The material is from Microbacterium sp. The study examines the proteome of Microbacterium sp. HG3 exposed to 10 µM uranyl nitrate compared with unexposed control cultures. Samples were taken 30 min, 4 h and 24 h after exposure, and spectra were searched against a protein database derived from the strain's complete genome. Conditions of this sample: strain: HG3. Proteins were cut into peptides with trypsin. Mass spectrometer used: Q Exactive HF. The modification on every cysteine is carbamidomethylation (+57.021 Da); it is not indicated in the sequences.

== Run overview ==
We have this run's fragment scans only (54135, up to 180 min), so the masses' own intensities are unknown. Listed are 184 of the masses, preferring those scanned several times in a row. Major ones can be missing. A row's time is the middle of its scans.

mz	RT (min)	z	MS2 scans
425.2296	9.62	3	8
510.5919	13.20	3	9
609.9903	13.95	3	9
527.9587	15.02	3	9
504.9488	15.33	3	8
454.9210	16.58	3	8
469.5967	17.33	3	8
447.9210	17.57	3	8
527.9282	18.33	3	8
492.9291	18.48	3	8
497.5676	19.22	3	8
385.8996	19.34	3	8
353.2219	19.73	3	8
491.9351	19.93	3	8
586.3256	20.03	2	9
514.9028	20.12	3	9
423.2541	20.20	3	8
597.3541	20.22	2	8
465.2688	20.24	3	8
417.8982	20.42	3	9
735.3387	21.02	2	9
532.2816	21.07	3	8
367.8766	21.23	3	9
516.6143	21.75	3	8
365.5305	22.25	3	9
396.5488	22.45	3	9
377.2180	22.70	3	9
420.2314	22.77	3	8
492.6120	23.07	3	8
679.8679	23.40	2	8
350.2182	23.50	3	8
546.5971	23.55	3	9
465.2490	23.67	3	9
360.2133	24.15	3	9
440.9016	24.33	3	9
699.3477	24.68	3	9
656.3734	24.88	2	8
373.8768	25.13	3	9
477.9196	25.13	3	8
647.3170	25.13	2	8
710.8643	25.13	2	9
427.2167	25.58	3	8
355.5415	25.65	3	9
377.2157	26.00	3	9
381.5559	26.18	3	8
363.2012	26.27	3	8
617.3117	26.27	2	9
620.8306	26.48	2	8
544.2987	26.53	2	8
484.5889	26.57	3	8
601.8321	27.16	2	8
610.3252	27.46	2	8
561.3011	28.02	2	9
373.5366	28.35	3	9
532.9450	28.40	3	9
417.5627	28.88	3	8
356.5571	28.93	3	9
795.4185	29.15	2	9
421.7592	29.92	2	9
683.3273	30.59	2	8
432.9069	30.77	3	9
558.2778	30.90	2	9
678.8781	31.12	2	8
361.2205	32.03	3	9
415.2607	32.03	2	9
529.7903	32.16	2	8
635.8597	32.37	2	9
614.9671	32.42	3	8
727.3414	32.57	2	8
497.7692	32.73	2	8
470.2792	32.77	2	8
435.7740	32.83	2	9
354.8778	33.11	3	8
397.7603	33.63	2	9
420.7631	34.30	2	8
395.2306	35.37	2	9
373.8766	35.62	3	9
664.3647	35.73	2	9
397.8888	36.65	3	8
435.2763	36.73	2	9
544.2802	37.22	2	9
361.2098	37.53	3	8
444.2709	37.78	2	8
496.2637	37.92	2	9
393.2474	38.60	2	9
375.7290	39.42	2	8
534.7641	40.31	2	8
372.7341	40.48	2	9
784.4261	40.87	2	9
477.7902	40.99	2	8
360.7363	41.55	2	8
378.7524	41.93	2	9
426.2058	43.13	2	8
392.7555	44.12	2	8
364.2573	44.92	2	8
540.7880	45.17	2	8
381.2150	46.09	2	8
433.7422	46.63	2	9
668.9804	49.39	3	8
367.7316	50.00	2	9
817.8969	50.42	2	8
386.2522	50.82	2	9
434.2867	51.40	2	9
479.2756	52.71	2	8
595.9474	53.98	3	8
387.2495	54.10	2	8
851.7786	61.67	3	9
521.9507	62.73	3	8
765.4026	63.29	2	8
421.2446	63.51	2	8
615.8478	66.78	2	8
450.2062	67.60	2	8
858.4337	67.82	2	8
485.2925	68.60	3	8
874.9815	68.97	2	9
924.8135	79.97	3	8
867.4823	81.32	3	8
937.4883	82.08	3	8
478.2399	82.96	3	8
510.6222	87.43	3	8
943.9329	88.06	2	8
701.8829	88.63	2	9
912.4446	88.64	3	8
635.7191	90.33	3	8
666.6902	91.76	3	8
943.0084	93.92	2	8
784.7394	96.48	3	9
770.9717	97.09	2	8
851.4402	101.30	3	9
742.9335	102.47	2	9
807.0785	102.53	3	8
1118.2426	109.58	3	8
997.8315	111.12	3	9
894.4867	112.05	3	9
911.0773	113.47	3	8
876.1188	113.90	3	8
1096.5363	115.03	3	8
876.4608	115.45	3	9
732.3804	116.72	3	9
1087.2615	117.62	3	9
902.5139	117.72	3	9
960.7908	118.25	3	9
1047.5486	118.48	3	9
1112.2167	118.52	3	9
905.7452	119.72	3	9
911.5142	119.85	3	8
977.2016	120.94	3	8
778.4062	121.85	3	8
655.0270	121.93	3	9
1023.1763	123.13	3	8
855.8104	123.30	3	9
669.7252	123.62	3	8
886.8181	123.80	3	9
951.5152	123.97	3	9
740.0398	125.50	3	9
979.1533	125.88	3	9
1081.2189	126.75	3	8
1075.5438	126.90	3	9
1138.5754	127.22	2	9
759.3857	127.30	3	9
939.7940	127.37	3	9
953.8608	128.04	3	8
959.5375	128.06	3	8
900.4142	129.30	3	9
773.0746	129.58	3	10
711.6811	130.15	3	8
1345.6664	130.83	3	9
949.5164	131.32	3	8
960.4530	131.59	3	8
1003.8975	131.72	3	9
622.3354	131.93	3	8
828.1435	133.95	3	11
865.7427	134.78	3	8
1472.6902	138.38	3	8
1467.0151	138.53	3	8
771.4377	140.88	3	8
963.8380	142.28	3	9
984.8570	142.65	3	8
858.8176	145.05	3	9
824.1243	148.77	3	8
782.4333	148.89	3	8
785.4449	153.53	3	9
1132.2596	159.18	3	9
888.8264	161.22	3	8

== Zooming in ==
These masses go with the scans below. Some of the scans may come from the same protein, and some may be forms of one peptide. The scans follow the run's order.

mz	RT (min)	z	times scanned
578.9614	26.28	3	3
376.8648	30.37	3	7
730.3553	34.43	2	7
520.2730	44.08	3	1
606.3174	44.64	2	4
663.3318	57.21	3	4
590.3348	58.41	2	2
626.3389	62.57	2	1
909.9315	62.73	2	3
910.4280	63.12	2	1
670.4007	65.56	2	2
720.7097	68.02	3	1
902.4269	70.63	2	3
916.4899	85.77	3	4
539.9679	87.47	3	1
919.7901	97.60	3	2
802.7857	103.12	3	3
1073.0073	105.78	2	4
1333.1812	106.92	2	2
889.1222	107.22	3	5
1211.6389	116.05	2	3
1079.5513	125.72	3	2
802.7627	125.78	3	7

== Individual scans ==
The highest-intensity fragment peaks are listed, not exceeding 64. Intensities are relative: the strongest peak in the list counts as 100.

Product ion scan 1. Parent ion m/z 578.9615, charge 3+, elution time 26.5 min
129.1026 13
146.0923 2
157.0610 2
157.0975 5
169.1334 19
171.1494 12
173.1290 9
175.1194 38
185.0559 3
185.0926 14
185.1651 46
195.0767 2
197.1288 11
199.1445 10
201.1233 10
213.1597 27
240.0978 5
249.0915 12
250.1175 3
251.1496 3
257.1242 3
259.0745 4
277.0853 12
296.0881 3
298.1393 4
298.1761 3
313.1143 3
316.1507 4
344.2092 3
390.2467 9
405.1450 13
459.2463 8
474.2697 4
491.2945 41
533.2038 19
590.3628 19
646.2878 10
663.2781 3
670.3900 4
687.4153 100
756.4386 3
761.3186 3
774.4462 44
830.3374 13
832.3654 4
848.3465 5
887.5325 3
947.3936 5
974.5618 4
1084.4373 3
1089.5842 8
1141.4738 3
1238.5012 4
Peak assignments: y_1 at 175.12; y_3 at 390.25; y_4 at 491.29; y_5 at 590.36; y_6 at 687.42; y_6^2 at 344.21; y_7 at 774.45; y_8 at 887.53; y_9 at 974.56; y_10 at 1089.58; b_2 at 277.09; b_3 at 405.15; b_4 at 533.20; b_5 at 646.29; b_6 at 761.32; b_7 at 848.35; y_4-NH3 at 474.27; y_6-NH3 at 670.39; y_7-H2O at 756.44; b_2-H2O at 259.07; b_7-H2O at 830.34; a_2 at 249.09; int. SP-CO at 157.10; int. PV-CO at 169.13; int. SL-CO at 173.13; int. SP at 185.09; int. PV at 197.13; int. SL at 201.12; int. QQ at 257.12; int. IDS-H2O at 298.14; int. LSP at 298.18; int. IDS at 316.15
First choice: M(+15.99)EQQIDSLSPVTSKR
P(correct): 0.99
Other contenders: -

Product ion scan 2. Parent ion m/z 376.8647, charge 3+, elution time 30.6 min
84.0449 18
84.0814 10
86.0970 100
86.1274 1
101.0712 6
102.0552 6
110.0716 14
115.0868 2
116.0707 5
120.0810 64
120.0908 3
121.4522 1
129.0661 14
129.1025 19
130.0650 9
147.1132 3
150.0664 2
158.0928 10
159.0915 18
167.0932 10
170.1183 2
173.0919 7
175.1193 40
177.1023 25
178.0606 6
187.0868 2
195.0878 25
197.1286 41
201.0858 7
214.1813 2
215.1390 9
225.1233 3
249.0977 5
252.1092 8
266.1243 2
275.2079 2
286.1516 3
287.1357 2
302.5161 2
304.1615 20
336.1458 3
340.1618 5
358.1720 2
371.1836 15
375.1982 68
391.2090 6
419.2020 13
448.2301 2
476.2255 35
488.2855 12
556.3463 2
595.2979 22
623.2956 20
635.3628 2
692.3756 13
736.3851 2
Peak assignments: y_1 at 175.12; y_2 at 304.16; y_3 at 375.20; y_4 at 488.29; y_5 at 635.36; y_6 at 692.38; y_1-NH3 at 158.09; y_2-H2O at 286.15; y_2-NH3 at 287.14; y_3-NH3 at 358.17; b_2-H2O at 225.12; b_4-H2O at 419.20; b_5-H2O at 476.23; b_6-H2O at 623.30; b_7-H2O at 736.39; a_1 at 102.06; a_2 at 215.14; precursor-NH3^3 at 371.18; int. GH-CO at 167.09; int. AE-CO at 173.09; int. GH at 195.09; int. AE at 201.09; int. GHG at 252.11; immonium E-H2O at 84.04; immonium L/I at 86.10; immonium H at 110.07; immonium F at 120.08
First choice: EIGHGFLAER
P(correct): 0.99
Other contenders: -

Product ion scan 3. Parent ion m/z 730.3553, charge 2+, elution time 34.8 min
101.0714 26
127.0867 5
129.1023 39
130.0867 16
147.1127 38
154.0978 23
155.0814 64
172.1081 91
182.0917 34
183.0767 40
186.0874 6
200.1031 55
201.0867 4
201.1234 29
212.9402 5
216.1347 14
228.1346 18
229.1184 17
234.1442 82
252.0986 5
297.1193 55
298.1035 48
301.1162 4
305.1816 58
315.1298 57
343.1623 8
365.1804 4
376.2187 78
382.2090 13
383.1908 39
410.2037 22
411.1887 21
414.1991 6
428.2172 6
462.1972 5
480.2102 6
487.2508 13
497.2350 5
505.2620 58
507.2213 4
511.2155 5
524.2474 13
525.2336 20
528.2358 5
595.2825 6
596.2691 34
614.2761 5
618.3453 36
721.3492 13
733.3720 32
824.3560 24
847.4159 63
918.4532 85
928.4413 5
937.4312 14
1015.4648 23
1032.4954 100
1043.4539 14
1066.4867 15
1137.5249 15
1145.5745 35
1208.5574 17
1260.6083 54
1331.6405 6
Peak assignments: y_1 at 147.11; y_2 at 234.14; y_3 at 305.18; y_4 at 376.22; y_5 at 505.26; y_6 at 618.35; y_7 at 733.37; y_8 at 847.42; y_9 at 918.45; y_10 at 1032.50; y_11 at 1145.57; y_12 at 1260.61; y_13 at 1331.64; b_2 at 200.10; b_3 at 315.13; b_4 at 428.22; y_1-H2O at 129.10; y_1-NH3 at 130.09; y_2-H2O at 216.13; y_5-H2O at 487.25; y_10-NH3 at 1015.46; b_2-H2O at 182.09; b_2-NH3 at 183.08; b_3-H2O at 297.12; b_3-NH3 at 298.10; b_4-H2O at 410.20; b_4-NH3 at 411.19; b_5-H2O at 524.25; b_5-NH3 at 525.23; b_6-H2O at 595.28; b_6-NH3 at 596.27; b_8-H2O at 824.36; b_9-H2O at 937.43; b_10-H2O at 1066.49; b_11-H2O at 1137.52; b_12-H2O at 1208.56; a_1 at 101.07; a_2 at 172.11; precursor-H2O^2 at 721.35; int. NA at 186.09; int. EA at 201.09; int. DL-CO at 201.12; int. LN at 228.13; int. DL at 229.12; int. AND at 301.12; int. DLN at 343.16; int. ADLN at 414.20
First choice: QADLNANDIEAASK
P(correct): 0.99
Other contenders: -

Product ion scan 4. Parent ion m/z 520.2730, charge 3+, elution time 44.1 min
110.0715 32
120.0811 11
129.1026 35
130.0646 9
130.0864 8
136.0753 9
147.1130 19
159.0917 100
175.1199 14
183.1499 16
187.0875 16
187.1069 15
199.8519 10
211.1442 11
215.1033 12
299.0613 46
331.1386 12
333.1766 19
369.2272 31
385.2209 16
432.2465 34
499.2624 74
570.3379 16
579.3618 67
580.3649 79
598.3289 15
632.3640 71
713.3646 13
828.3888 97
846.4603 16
Peak assignments: y_1 at 147.11; y_3 at 333.18; y_4 at 432.25; y_6 at 632.36; y_8 at 846.46; b_3 at 385.22; b_4 at 499.26; b_5 at 598.33; b_6 at 713.36; b_7 at 828.39; y_1-H2O at 129.10; y_1-NH3 at 130.09; b_2-NH3^2 at 120.08; a_5 at 570.34; int. SV at 187.11; int. VD at 215.10
First choice: RVENVDDVLSVGQ(+0.98)K
P(correct): 0.98
Other contenders: -

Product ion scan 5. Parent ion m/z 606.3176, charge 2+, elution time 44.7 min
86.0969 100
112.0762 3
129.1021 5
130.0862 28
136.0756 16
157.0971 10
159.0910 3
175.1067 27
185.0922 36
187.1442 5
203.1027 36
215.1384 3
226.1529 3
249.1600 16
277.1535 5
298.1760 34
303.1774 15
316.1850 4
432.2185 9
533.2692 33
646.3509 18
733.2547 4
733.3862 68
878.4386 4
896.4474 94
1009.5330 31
Peak assignments: y_3 at 303.18; y_4 at 432.22; y_5 at 533.27; y_6 at 646.35; y_7 at 733.39; y_8 at 896.45; y_9 at 1009.53; b_2 at 203.10; b_3 at 316.19; y_8-H2O at 878.44; b_2-H2O at 185.09; b_3-H2O at 298.18; a_2 at 175.11; int. TI-CO at 187.14; int. TI at 215.14; int. IY-CO at 249.16; int. IY at 277.15; immonium L/I at 86.10; immonium Y at 136.08
First choice: TTIYSITEAGR
P(correct): 0.99
Other contenders: -

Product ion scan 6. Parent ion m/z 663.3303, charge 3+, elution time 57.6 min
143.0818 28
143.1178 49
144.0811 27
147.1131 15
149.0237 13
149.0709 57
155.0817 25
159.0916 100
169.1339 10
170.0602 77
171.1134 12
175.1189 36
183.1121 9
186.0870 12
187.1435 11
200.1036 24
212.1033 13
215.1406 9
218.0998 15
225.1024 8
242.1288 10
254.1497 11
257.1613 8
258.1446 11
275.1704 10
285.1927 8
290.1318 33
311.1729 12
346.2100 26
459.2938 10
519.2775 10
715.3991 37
Peak assignments: no assignments
First choice: unidentified

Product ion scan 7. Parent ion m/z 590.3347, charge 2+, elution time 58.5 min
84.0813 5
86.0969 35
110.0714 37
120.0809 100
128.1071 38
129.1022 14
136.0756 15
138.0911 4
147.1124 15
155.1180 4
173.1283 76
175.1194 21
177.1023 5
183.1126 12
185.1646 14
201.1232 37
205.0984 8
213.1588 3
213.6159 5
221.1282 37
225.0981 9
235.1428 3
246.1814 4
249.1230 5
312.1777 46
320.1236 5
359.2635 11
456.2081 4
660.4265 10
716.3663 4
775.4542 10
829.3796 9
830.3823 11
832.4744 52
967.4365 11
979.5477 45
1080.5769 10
Peak assignments: y_1 at 147.11; y_2 at 246.18; y_3 at 359.26; y_6 at 660.43; y_7 at 775.45; y_8 at 832.47; y_9 at 979.55; y_10 at 1080.58; b_2 at 201.12; y_1-H2O at 129.10; b_2-H2O at 183.11; a_2 at 173.13; int. FG-CO at 177.10; int. VL-CO at 185.16; int. FG at 205.10; int. VL at 213.16; int. TF-CO at 221.13; int. TF at 249.12; int. FGD at 320.12; immonium K-NH3 at 84.08; immonium L/I at 86.10; immonium F at 120.08
First choice: VTFGDTTVLVK
P(correct): 0.99
Other contenders: -

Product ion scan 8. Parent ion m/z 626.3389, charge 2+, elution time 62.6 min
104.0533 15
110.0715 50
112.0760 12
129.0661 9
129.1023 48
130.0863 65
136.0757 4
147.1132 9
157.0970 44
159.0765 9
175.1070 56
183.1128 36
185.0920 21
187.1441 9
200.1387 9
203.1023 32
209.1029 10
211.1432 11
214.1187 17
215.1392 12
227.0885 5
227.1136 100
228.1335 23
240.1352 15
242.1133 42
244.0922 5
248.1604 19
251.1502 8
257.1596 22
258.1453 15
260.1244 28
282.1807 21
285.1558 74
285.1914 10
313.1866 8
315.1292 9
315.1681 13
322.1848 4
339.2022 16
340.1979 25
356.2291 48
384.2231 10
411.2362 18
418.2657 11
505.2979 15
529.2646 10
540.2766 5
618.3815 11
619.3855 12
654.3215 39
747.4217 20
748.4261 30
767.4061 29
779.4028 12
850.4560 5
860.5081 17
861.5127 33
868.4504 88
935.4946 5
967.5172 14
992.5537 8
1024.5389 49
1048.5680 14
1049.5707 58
Peak assignments: y_2 at 227.11; y_3 at 340.20; y_4 at 411.24; y_5 at 540.28; y_6 at 654.32; y_7 at 767.41; y_8 at 868.45; y_9 at 967.52; y_10 at 1024.54; b_2 at 129.07; b_3 at 228.13; b_4 at 285.16; b_5 at 384.22; y_2-H2O at 209.10; y_3-H2O at 322.18; a_3 at 200.14; a_4 at 257.16; a_5 at 356.23; int. GVG at 214.12; int. GVT-H2O at 240.14; int. GVT at 258.15; int. GVGV at 313.19; int. NEA at 315.13; immonium H at 110.07
First choice: AGVGVTLNEALHA
P(correct): 0.99
Other contenders: -

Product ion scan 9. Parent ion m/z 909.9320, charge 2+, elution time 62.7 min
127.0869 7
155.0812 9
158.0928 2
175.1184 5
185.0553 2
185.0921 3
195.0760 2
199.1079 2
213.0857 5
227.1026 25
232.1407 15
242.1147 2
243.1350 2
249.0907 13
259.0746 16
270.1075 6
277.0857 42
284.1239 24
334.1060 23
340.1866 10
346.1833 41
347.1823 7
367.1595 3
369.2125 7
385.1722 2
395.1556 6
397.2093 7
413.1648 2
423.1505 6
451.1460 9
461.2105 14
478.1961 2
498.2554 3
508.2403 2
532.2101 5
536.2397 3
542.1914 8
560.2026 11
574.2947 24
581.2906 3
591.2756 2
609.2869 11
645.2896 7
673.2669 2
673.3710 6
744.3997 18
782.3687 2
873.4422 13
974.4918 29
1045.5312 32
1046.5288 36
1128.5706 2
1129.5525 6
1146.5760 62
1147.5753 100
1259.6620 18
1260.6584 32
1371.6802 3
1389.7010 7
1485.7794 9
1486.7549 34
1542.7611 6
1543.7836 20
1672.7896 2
Peak assignments: y_1 at 175.12; y_2 at 232.14; y_3 at 346.18; y_4 at 461.21; y_5 at 574.29; y_7 at 744.40; y_8 at 873.44; y_9 at 974.49; y_10 at 1045.53; y_11 at 1146.58; y_12 at 1259.66; b_2 at 277.09; b_3 at 334.11; b_5 at 560.20; y_1-NH3 at 158.09; y_11-H2O at 1128.57; y_11-NH3 at 1129.55; y_13-NH3 at 1371.68; b_2-CH4SO at 213.09; b_2-H2O at 259.07; b_3-CH4SO at 270.11; b_4-CH4SO at 367.16; b_5-H2O at 542.19; b_6-CH4SO at 609.29; a_2 at 249.09; a_5 at 532.21; int. GP-CO at 127.09; int. GP at 155.08; int. PE-CO at 199.11; int. PE at 227.10; int. EI at 243.14; int. EGP at 284.12; int. PEI at 340.19; int. GPEI at 397.21; int. EGPE at 413.16; y_10+i at 1046.53
First choice: M(+15.99)EGPEITATEAVLDNGR
P(correct): 0.99
Other contenders: -

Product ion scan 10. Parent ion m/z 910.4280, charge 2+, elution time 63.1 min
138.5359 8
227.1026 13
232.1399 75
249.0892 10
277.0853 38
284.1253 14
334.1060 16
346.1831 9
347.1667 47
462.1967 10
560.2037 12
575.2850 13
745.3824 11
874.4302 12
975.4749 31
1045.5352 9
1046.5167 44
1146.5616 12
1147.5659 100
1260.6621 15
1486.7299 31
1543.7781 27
Compared with scan 9, the neutral mass is about 0.99 Da heavier. Recurring here: that scan's b_2, b_3, b_5 and y_2. Shifted by that mass: scan 9's y_3 to 347.17, y_4 to 462.20, y_5 to 575.29, y_7 to 745.38, y_8 to 874.43.
Peak assignments: y_2 at 232.14; y_3 at 347.17; y_4 at 462.20; y_5 at 575.29; y_7 at 745.38; y_8 at 874.43; y_9 at 975.47; y_10 at 1046.52; y_11 at 1147.57; y_12 at 1260.66; y_14 at 1486.73; y_15 at 1543.78; b_2 at 277.09; b_3 at 334.11; b_5 at 560.20; a_2 at 249.09; int. PE at 227.10; int. EGP at 284.13
First choice: M(+15.99)EGPEITATEAVLDN(+0.98)GR
P(correct): 0.99
Other contenders: -

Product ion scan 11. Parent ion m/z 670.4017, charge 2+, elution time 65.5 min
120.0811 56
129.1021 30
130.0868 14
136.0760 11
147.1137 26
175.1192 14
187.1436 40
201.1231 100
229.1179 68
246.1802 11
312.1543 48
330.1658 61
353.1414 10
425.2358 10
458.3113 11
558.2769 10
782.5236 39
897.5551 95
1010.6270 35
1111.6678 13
Peak assignments: y_1 at 147.11; y_2 at 246.18; y_7 at 782.52; y_8 at 897.56; y_9 at 1010.63; y_10 at 1111.67; b_2 at 229.12; b_3 at 330.17; b_5 at 558.28; y_1-H2O at 129.10; y_1-NH3 at 130.09; b_3-H2O at 312.15; b_4-H2O at 425.24; a_2 at 201.12
First choice: DLTIDIGRPLVK
P(correct): 0.99
Other contenders: -

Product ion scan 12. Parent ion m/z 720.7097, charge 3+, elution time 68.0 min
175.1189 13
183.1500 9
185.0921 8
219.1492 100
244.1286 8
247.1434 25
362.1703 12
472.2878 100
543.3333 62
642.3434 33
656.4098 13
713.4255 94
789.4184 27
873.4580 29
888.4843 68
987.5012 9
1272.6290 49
Peak assignments: y_1 at 175.12; y_4 at 472.29; y_5 at 543.33; y_6 at 656.41; y_7 at 713.43; y_8 at 873.46; y_9 at 987.50; y_12 at 1272.63; b_2 at 247.14; b_3 at 362.17; b_7 at 789.42; b_8 at 888.48; a_2 at 219.15; int. PS at 185.09; int. DK at 244.13
First choice: FVDADKLVPSTNCGLAPLSR
P(correct): 0.99
Other contenders: -

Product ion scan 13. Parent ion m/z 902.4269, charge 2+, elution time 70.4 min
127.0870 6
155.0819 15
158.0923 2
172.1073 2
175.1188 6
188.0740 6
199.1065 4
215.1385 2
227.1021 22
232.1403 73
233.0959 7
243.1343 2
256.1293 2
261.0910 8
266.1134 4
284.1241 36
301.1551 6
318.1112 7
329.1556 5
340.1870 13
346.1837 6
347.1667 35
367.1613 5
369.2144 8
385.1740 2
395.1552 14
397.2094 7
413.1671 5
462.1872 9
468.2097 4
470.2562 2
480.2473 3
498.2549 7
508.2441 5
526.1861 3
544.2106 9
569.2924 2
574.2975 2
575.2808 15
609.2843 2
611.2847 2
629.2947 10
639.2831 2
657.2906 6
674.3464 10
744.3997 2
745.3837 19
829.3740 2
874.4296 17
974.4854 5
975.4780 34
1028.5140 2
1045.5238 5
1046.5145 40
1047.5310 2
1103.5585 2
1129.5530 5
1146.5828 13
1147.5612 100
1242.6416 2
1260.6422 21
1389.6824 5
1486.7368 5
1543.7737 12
Relative to scan 10, this peptide measures about 16.00 Da lighter. The peaks in common include scan 10's y_7, y_8, y_9, y_10, y_11, y_12, y_14 and y_15. Moved by the same mass: that scan's b_2 to 261.09, b_3 to 318.11, b_5 to 544.21.
Peak assignments: y_1 at 175.12; y_2 at 232.14; y_3 at 347.17; y_5 at 575.28; y_6 at 674.35; y_7 at 745.38; y_8 at 874.43; y_9 at 975.48; y_10 at 1046.51; y_11 at 1147.56; y_12 at 1260.64; y_13 at 1389.68; y_14 at 1486.74; y_15 at 1543.77; b_2 at 261.09; b_3 at 318.11; b_5 at 544.21; b_6 at 657.29; b_8 at 829.37; y_1-NH3 at 158.09; y_3-H2O at 329.16; y_11-H2O at 1129.55; y_12-H2O at 1242.64; b_6-H2O at 639.28; a_2 at 233.10; a_6 at 629.29; int. GP-CO at 127.09; int. GP at 155.08; int. PE-CO at 199.11; int. IT at 215.14; int. PE at 227.10; int. EI at 243.13; int. EGP-H2O at 266.11; int. EGP at 284.12; int. PEI at 340.19; int. GPEI at 397.21; int. EGPE at 413.17
First choice: MEGPEITATEAVLDN(+0.98)GR
P(correct): 0.99
Other contenders: -

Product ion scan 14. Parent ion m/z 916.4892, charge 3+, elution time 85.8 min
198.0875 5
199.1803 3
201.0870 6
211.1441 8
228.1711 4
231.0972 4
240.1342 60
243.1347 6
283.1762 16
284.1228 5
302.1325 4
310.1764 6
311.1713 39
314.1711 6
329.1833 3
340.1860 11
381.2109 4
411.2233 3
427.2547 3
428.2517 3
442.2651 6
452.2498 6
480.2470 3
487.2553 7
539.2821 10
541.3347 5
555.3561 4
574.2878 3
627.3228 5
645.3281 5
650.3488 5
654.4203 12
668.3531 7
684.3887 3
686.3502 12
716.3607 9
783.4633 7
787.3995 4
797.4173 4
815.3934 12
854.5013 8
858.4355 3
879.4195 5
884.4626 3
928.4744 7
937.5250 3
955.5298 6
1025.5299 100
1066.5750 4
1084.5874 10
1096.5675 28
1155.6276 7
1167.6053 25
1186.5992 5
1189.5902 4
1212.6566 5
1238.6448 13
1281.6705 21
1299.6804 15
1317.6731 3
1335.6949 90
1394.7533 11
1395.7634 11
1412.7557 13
Peak assignments: y_2 at 310.18; y_3 at 381.21; y_4 at 452.25; y_5 at 539.28; y_6 at 686.35; y_7 at 815.39; y_8 at 928.47; y_9 at 1025.53; y_10 at 1096.57; y_11 at 1167.61; y_12 at 1238.64; y_13 at 1335.69; y_13^2 at 668.35; b_2 at 228.17; b_4 at 428.25; b_5 at 541.33; b_6 at 654.42; b_7 at 783.46; b_8 at 854.50; b_10 at 1084.59; b_11 at 1155.63; b_12 at 1212.66; b_13 at 1299.68; b_13^2 at 650.35; b_14 at 1412.76; y_13-H2O at 1317.67; b_2-NH3 at 211.14; b_4-NH3 at 411.22; b_9-H2O at 937.53; b_10-H2O at 1066.58; b_13-H2O at 1281.67; b_14-H2O at 1394.75; int. AE at 201.09; int. TE at 231.10; int. PAA at 240.13; int. EL at 243.13; int. EAT-H2O at 284.12; int. EAT at 302.13; int. PAAA at 311.17; int. AEL at 314.17; int. KAE at 329.18; int. PLE at 340.19; int. AELI at 427.25; int. KAEL at 442.27; int. PLEF at 487.26; int. PLEFS at 574.29; int. PLEFSA at 645.33; b_14-H2O+i at 1395.76
First choice: VKAELIEATEAGSLPAAAPLEFSAAYK
P(correct): 0.99
Other contenders: -

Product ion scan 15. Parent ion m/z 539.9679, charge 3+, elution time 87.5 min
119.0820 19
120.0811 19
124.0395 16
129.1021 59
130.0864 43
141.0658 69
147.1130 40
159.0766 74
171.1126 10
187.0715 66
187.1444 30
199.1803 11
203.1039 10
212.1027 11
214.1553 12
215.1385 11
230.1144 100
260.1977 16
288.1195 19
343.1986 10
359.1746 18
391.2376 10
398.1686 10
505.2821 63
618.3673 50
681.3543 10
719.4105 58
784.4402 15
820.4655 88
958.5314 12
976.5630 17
Peak assignments: y_1 at 147.11; y_2 at 260.20; y_3 at 391.24; y_4 at 505.28; y_5 at 618.37; y_6 at 719.41; y_7 at 820.47; y_9 at 976.56; b_2 at 187.07; b_3 at 288.12; y_1-H2O at 129.10; y_1-NH3 at 130.09; y_9-H2O at 958.53; b_4-H2O at 398.17; b_7-H2O at 681.35; a_2 at 159.08; int. LG at 171.11; int. TL-CO at 187.14; int. TT at 203.10; int. TQ-H2O at 212.10; int. TL at 215.14; int. TQ at 230.11; int. TQI at 343.20; int. LNM at 359.17
First choice: GETQILGVTTLNMLK
P(correct): 0.99
Other contenders: -

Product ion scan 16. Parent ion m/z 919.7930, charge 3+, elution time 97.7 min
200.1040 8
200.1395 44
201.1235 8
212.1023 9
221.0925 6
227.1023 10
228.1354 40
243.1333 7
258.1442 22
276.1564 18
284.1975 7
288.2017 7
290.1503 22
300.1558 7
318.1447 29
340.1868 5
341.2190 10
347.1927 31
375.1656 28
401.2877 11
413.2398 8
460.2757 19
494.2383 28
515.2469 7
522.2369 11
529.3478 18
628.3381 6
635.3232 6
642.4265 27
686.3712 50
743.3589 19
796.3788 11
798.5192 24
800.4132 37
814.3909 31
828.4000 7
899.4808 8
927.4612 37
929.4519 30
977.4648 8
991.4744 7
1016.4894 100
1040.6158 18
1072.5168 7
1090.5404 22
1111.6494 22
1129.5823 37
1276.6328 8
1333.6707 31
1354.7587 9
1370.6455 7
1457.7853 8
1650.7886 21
Peak assignments: no assignments
First choice: not identified

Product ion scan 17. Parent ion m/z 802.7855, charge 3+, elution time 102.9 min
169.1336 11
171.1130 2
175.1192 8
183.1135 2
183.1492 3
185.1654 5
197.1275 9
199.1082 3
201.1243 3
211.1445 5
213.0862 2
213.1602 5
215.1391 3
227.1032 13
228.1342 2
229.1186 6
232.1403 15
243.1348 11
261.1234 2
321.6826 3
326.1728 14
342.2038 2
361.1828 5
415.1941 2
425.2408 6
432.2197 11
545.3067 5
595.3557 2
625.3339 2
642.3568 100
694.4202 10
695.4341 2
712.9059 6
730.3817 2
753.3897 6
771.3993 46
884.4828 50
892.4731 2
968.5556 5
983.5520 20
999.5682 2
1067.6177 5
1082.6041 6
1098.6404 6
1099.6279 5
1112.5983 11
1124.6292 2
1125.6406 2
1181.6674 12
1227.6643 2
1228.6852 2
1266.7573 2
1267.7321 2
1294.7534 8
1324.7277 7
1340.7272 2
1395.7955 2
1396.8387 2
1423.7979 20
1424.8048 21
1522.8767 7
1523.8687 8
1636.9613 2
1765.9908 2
Peak assignments: y_1 at 175.12; y_2 at 232.14; y_3 at 361.18; y_4 at 432.22; y_5 at 545.31; y_6 at 642.36; y_6^2 at 321.68; y_7 at 771.40; y_8 at 884.48; y_9 at 983.55; y_10 at 1112.60; b_2 at 197.13; b_3 at 326.17; b_4 at 425.24; b_6 at 694.42; b_9 at 1067.62; b_11 at 1181.67; b_12 at 1294.75; b_13 at 1423.80; b_14 at 1522.88; y_4-NH3 at 415.19; y_6-NH3 at 625.33; y_7-H2O at 753.39; a_2 at 169.13; a_12 at 1266.76; a_13 at 1395.80; int. LG at 171.11; int. PL-CO at 183.15; int. VL-CO at 185.17; int. PE-CO at 199.11; int. EV-CO at 201.12; int. PL at 211.14; int. VL at 213.16; int. LE-CO at 215.14; int. PE at 227.10; int. LGG at 228.13; int. EV at 229.12; int. LE at 243.13; int. PY at 261.12; int. EVL at 342.20; int. PEVLR at 595.36; b_13+i at 1424.80; b_14+i at 1523.87
First choice: VPEVLRPYLGGLEVIEPLAEGR
P(correct): 0.99
Other contenders: -

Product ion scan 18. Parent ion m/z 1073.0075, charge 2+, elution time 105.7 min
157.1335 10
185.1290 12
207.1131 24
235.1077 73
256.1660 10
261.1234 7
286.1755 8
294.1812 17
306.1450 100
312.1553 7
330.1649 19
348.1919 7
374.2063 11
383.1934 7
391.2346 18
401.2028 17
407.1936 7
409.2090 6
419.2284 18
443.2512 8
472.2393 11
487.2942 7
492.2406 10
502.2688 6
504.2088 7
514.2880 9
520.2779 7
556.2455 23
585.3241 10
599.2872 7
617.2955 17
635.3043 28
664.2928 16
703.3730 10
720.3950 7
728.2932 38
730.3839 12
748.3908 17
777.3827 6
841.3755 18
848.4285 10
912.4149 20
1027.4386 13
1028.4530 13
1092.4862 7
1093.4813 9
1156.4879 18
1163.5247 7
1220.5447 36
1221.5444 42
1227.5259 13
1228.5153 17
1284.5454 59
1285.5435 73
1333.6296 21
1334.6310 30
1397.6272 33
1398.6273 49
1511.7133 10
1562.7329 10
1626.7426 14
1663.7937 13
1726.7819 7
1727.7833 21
Peak assignments: y_2 at 294.18; y_3 at 409.21; y_4 at 556.25; y_6 at 728.29; y_7 at 841.38; y_8 at 912.41; y_9 at 1027.44; y_10 at 1156.49; y_11 at 1227.53; y_12 at 1284.55; y_13 at 1397.63; y_16 at 1726.78; b_2 at 235.11; b_3 at 306.15; b_4 at 419.23; b_5 at 520.28; b_6 at 635.30; b_7 at 748.39; y_6-CH4SO at 664.29; y_7-CH4SO at 777.38; y_10-CH4SO at 1092.49; y_11-CH4SO at 1163.52; y_12-CH4SO at 1220.54; y_13-CH4SO at 1333.63; b_5-H2O at 502.27; b_6-H2O at 617.30; b_7-H2O at 730.38; a_2 at 207.11; a_4 at 391.23; a_7 at 720.40; int. AL-CO at 157.13; int. AL at 185.13; int. AAL at 256.17; int. ALT at 286.18; int. LTD-H2O at 312.16; int. LTD at 330.16; int. ALTD at 401.20; int. LTDI at 443.25; y_10-CH4SO+i at 1093.48; y_12-CH4SO+i at 1221.54; y_12+i at 1285.54; y_13-CH4SO+i at 1334.63; y_13+i at 1398.63
First choice: YAALTDILGAEDALGDM(+15.99)DFK
P(correct): 0.99
Other contenders: -

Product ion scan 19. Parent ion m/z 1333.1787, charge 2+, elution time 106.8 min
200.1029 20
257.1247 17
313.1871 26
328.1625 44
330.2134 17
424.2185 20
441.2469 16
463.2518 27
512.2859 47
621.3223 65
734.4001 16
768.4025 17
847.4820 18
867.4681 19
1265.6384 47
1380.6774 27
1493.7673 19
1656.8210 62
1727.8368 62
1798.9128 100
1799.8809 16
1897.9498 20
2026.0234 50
Peak assignments: y_5 at 463.25; y_7 at 621.32; y_8 at 734.40; y_9 at 847.48; y_13 at 1265.64; y_14 at 1380.68; y_15 at 1493.77; y_16 at 1656.82; y_17 at 1727.84; y_18 at 1798.91; y_19 at 1897.95; y_21 at 2026.02; b_3 at 313.19; b_4 at 441.25; b_5 at 512.29; b_8 at 768.40; b_9 at 867.47; b_4-NH3 at 424.22; int. AQ at 200.10; int. QQ at 257.12; int. AQQ at 328.16
First choice: LAQQAQGAVAAYLDGETMLLSATSAGK
P(correct): 0.99
Other contenders: -

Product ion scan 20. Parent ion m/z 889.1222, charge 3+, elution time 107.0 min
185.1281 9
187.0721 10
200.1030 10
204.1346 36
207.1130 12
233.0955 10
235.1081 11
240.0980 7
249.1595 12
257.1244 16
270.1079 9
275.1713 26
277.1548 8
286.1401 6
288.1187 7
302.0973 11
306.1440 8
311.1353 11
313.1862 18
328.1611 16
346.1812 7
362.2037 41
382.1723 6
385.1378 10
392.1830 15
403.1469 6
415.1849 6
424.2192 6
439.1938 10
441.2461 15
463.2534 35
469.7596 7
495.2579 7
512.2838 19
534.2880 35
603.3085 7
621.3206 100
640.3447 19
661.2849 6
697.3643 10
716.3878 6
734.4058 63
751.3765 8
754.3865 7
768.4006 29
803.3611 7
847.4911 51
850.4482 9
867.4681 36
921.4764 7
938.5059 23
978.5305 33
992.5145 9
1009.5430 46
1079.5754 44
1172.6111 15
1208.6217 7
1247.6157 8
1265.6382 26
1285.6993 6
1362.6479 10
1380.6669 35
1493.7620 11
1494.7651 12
Same neutral mass as scan 19, at another charge and at about the same time. The peaks in common include that scan's b_9, y_5, y_7, y_8, y_9, y_13, y_14 and y_15.
Peak assignments: y_2 at 204.13; y_3 at 275.17; y_4 at 362.20; y_5 at 463.25; y_6 at 534.29; y_7 at 621.32; y_8 at 734.41; y_9 at 847.49; y_10 at 978.53; y_11 at 1079.58; y_12 at 1208.62; y_13 at 1265.64; y_14 at 1380.67; y_15 at 1493.76; b_2 at 185.13; b_3 at 313.19; b_4 at 441.25; b_5 at 512.28; b_6 at 640.34; b_7 at 697.36; b_8 at 768.40; b_9 at 867.47; b_10 at 938.51; b_11 at 1009.54; b_12 at 1172.61; b_13 at 1285.70; y_7-H2O at 603.31; y_8-H2O at 716.39; y_14-H2O at 1362.65; b_4-NH3 at 424.22; b_5-NH3 at 495.26; b_8-NH3 at 751.38; b_9-NH3 at 850.45; b_10-NH3 at 921.48; b_11-NH3 at 992.51; int. GE at 187.07; int. AQ at 200.10; int. AY-CO at 207.11; int. TM at 233.10; int. AY at 235.11; int. YL-CO at 249.16; int. QQ at 257.12; int. GET-H2O at 270.11; int. YL at 277.15; int. LDG at 286.14; int. GET at 288.12; int. DGE at 302.10; int. AAY at 306.14; int. AQQ at 328.16; int. TML at 346.18; int. YLD at 392.18; int. DGET at 403.15; int. LDGE at 415.18; y_15+i at 1494.77
First choice: LAQQAQGAVAAYLDGETMLLSATSAGK
P(correct): 0.99
Other contenders: -

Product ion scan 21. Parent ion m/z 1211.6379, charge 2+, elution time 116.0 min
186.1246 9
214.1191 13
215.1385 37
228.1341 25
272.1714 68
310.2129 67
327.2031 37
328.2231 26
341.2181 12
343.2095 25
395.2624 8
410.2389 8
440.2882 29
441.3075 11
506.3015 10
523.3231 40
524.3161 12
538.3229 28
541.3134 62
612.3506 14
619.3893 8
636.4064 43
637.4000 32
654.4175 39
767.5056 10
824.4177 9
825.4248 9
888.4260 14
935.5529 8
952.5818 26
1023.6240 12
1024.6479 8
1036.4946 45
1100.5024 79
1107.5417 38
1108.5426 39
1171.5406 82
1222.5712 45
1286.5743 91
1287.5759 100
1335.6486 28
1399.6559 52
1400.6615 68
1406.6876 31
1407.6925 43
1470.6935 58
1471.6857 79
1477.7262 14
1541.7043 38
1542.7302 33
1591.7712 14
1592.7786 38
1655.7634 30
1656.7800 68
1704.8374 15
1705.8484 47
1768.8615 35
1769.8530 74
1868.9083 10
Peak assignments: y_2 at 272.17; y_3 at 343.21; y_5 at 541.31; y_6 at 612.35; y_8 at 888.43; y_10 at 1100.50; y_11 at 1171.54; y_12 at 1286.57; y_13 at 1399.66; y_14 at 1470.69; y_15 at 1541.70; y_16 at 1655.76; y_17 at 1768.86; b_2 at 215.14; b_3 at 328.22; b_4 at 441.31; b_6 at 654.42; b_7 at 767.51; b_9 at 952.58; b_10 at 1023.62; y_11-CH4SO at 1107.54; y_12-CH4SO at 1222.57; y_13-CH4SO at 1335.65; y_14-CH4SO at 1406.69; y_15-CH4SO at 1477.73; y_16-CH4SO at 1591.77; b_3-H2O at 310.21; b_5-NH3 at 538.32; b_6-H2O at 636.41; b_6-NH3 at 637.40; b_9-NH3 at 935.55; int. NV-CO at 186.12; int. NV at 214.12; int. LN at 228.13; int. LNV at 327.20; int. ILN at 341.22; int. ILNV at 440.29; y_11-CH4SO+i at 1108.54; y_12+i at 1287.58; y_13+i at 1400.66; y_14-CH4SO+i at 1407.69; y_14+i at 1471.69; y_17+i at 1769.85
First choice: LTILNVLNAAIDAPDEM(+15.99)APTAPR
P(correct): 0.99
Other contenders: -

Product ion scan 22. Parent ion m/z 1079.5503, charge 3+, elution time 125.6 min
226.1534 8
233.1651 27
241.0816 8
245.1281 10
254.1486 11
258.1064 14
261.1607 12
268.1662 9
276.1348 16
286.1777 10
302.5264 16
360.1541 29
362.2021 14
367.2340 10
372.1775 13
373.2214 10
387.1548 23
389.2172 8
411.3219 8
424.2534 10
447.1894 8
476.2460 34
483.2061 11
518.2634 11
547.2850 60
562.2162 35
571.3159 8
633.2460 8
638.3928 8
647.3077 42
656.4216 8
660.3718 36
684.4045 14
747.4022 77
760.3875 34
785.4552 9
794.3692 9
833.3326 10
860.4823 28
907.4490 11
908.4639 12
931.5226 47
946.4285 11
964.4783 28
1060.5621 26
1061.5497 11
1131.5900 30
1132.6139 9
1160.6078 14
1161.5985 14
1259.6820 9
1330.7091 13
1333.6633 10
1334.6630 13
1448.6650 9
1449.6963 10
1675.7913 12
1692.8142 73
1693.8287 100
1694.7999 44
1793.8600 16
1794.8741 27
Peak assignments: y_3 at 362.20; y_4 at 476.25; y_5 at 547.29; y_6 at 660.37; y_7 at 747.40; y_8 at 860.48; y_9 at 931.52; y_10 at 1060.56; y_11 at 1131.59; y_13 at 1333.66; y_14 at 1448.67; y_16 at 1692.81; y_17 at 1793.86; b_2 at 261.16; b_3 at 389.22; b_4 at 518.26; b_5 at 647.31; b_6 at 760.39; b_7 at 907.45; b_8 at 964.48; b_9 at 1061.55; b_10 at 1160.61; b_11 at 1259.68; b_12 at 1330.71; y_16-NH3 at 1675.79; a_2 at 233.17; a_10 at 1132.61; int. PF at 245.13; int. GPV at 254.15; int. AIT-H2O at 268.17; int. FQ at 276.13; int. AIT at 286.18; int. PFD at 360.15; int. PVVA at 367.23; int. EEI at 372.18; int. QEE at 387.15; int. PFDS at 447.19; int. PFDSD at 562.22; y_13+i at 1334.66; y_16+i at 1693.83; y_17+i at 1794.87
First choice: IFQEEIFGPVVAITPFDSDAEALSLANNTK
P(correct): 0.99
Other contenders: -

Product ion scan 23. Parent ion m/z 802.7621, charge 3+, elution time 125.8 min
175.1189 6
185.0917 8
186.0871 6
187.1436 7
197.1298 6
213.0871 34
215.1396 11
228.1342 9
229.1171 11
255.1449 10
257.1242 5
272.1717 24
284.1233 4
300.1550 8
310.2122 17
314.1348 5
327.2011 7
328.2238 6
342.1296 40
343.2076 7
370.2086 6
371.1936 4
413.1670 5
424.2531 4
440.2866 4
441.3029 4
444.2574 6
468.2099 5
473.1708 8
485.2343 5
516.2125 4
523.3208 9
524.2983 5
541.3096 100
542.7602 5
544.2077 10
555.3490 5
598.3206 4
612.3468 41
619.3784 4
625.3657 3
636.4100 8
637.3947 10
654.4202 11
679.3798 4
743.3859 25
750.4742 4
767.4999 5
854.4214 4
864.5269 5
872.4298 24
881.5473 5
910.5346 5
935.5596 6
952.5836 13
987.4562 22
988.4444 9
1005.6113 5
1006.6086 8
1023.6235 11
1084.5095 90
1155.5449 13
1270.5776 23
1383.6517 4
Relative to scan 21, the neutral mass is about 16.00 Da lighter. The peaks in common include scan 21's b_6, b_7, b_9, b_10, y_2, y_3, y_5 and y_6. Shifted by that mass: that scan's y_8 to 872.43, y_10 to 1084.51, y_11 to 1155.54, y_12 to 1270.58, y_13 to 1383.65.
Peak assignments: y_1 at 175.12; y_2 at 272.17; y_3 at 343.21; y_4 at 444.26; y_5 at 541.31; y_6 at 612.35; y_7 at 743.39; y_8 at 872.43; y_9 at 987.46; y_10 at 1084.51; y_10^2 at 542.76; y_11 at 1155.54; y_12 at 1270.58; y_13 at 1383.65; b_2 at 215.14; b_3 at 328.22; b_4 at 441.30; b_5 at 555.35; b_6 at 654.42; b_7 at 767.50; b_8 at 881.55; b_9 at 952.58; b_10 at 1023.62; y_2-NH3 at 255.14; y_8-H2O at 854.42; b_2-H2O at 197.13; b_3-H2O at 310.21; b_6-H2O at 636.41; b_6-NH3 at 637.39; b_7-NH3 at 750.47; b_8-NH3 at 864.53; b_9-NH3 at 935.56; b_10-H2O at 1005.61; a_2 at 187.14; int. PD-CO at 185.09; int. NA at 186.09; int. PD at 213.09; int. LN at 228.13; int. ID at 229.12; int. NAA at 257.12; int. DAP at 284.12; int. AID at 300.16; int. LNV at 327.20; int. PDE at 342.13; int. LNAA at 370.21; int. AAID at 371.19; int. APDE at 413.17; int. ILNV at 440.29; int. PDEM at 473.17; int. PDEMA at 544.21
First choice: LTILNVLNAAIDAPDEMAPTAPR
P(correct): 0.99
Other contenders: -

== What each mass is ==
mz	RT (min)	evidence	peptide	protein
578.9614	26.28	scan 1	M(+15.99)EQQIDSLSPVTSKR	pnp
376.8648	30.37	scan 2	EIGHGFLAER	pnp
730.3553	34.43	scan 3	QADLNANDIEAASK	-
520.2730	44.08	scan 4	RVENVDDVLSVGQ(+0.98)K	pnp
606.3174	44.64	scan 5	TTIYSITEAGR	-
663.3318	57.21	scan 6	no label	-
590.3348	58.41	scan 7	VTFGDTTVLVK	-
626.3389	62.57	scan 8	AGVGVTLNEALHA	dapD
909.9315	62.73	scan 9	M(+15.99)EGPEITATEAVLDNGR	pnp
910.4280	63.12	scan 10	M(+15.99)EGPEITATEAVLDN(+0.98)GR	pnp
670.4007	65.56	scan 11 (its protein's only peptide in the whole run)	DLTIDIGRPLVK	ABC transporter ATP-binding protein (A0AAJ5VB88) (rests on one peptide)
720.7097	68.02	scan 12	FVDADKLVPSTNCGLAPLSR	-
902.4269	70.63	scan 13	MEGPEITATEAVLDN(+0.98)GR	pnp
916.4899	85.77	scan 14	VKAELIEATEAGSLPAAAPLEFSAAYK	pnp
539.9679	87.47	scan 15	GETQILGVTTLNMLK	pnp
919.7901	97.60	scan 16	no label	-
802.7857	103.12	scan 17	VPEVLRPYLGGLEVIEPLAEGR	-
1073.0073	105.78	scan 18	YAALTDILGAEDALGDM(+15.99)DFK	pnp
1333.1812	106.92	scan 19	LAQQAQGAVAAYLDGETMLLSATSAGK	pnp
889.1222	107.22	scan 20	LAQQAQGAVAAYLDGETMLLSATSAGK	pnp
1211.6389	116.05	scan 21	LTILNVLNAAIDAPDEM(+15.99)APTAPR	pnp
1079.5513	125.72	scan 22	IFQEEIFGPVVAITPFDSDAEALSLANNTK	-
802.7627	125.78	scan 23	LTILNVLNAAIDAPDEMAPTAPR	pnp

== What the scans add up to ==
- Scans 1, 2, 4, 9, 10, 13, 14, 15, 18, 19, 20, 21 and 23: 9 peptides of Polyribonucleotide nucleotidyltransferase (pnp, A0A4Y4B6L8, Microbacterium maritypicum). These scans cover residues 1-17, 30-56, 313-339, 387-416, 441-450, 520-539, 576-598 and 708-721 of its 758 residues.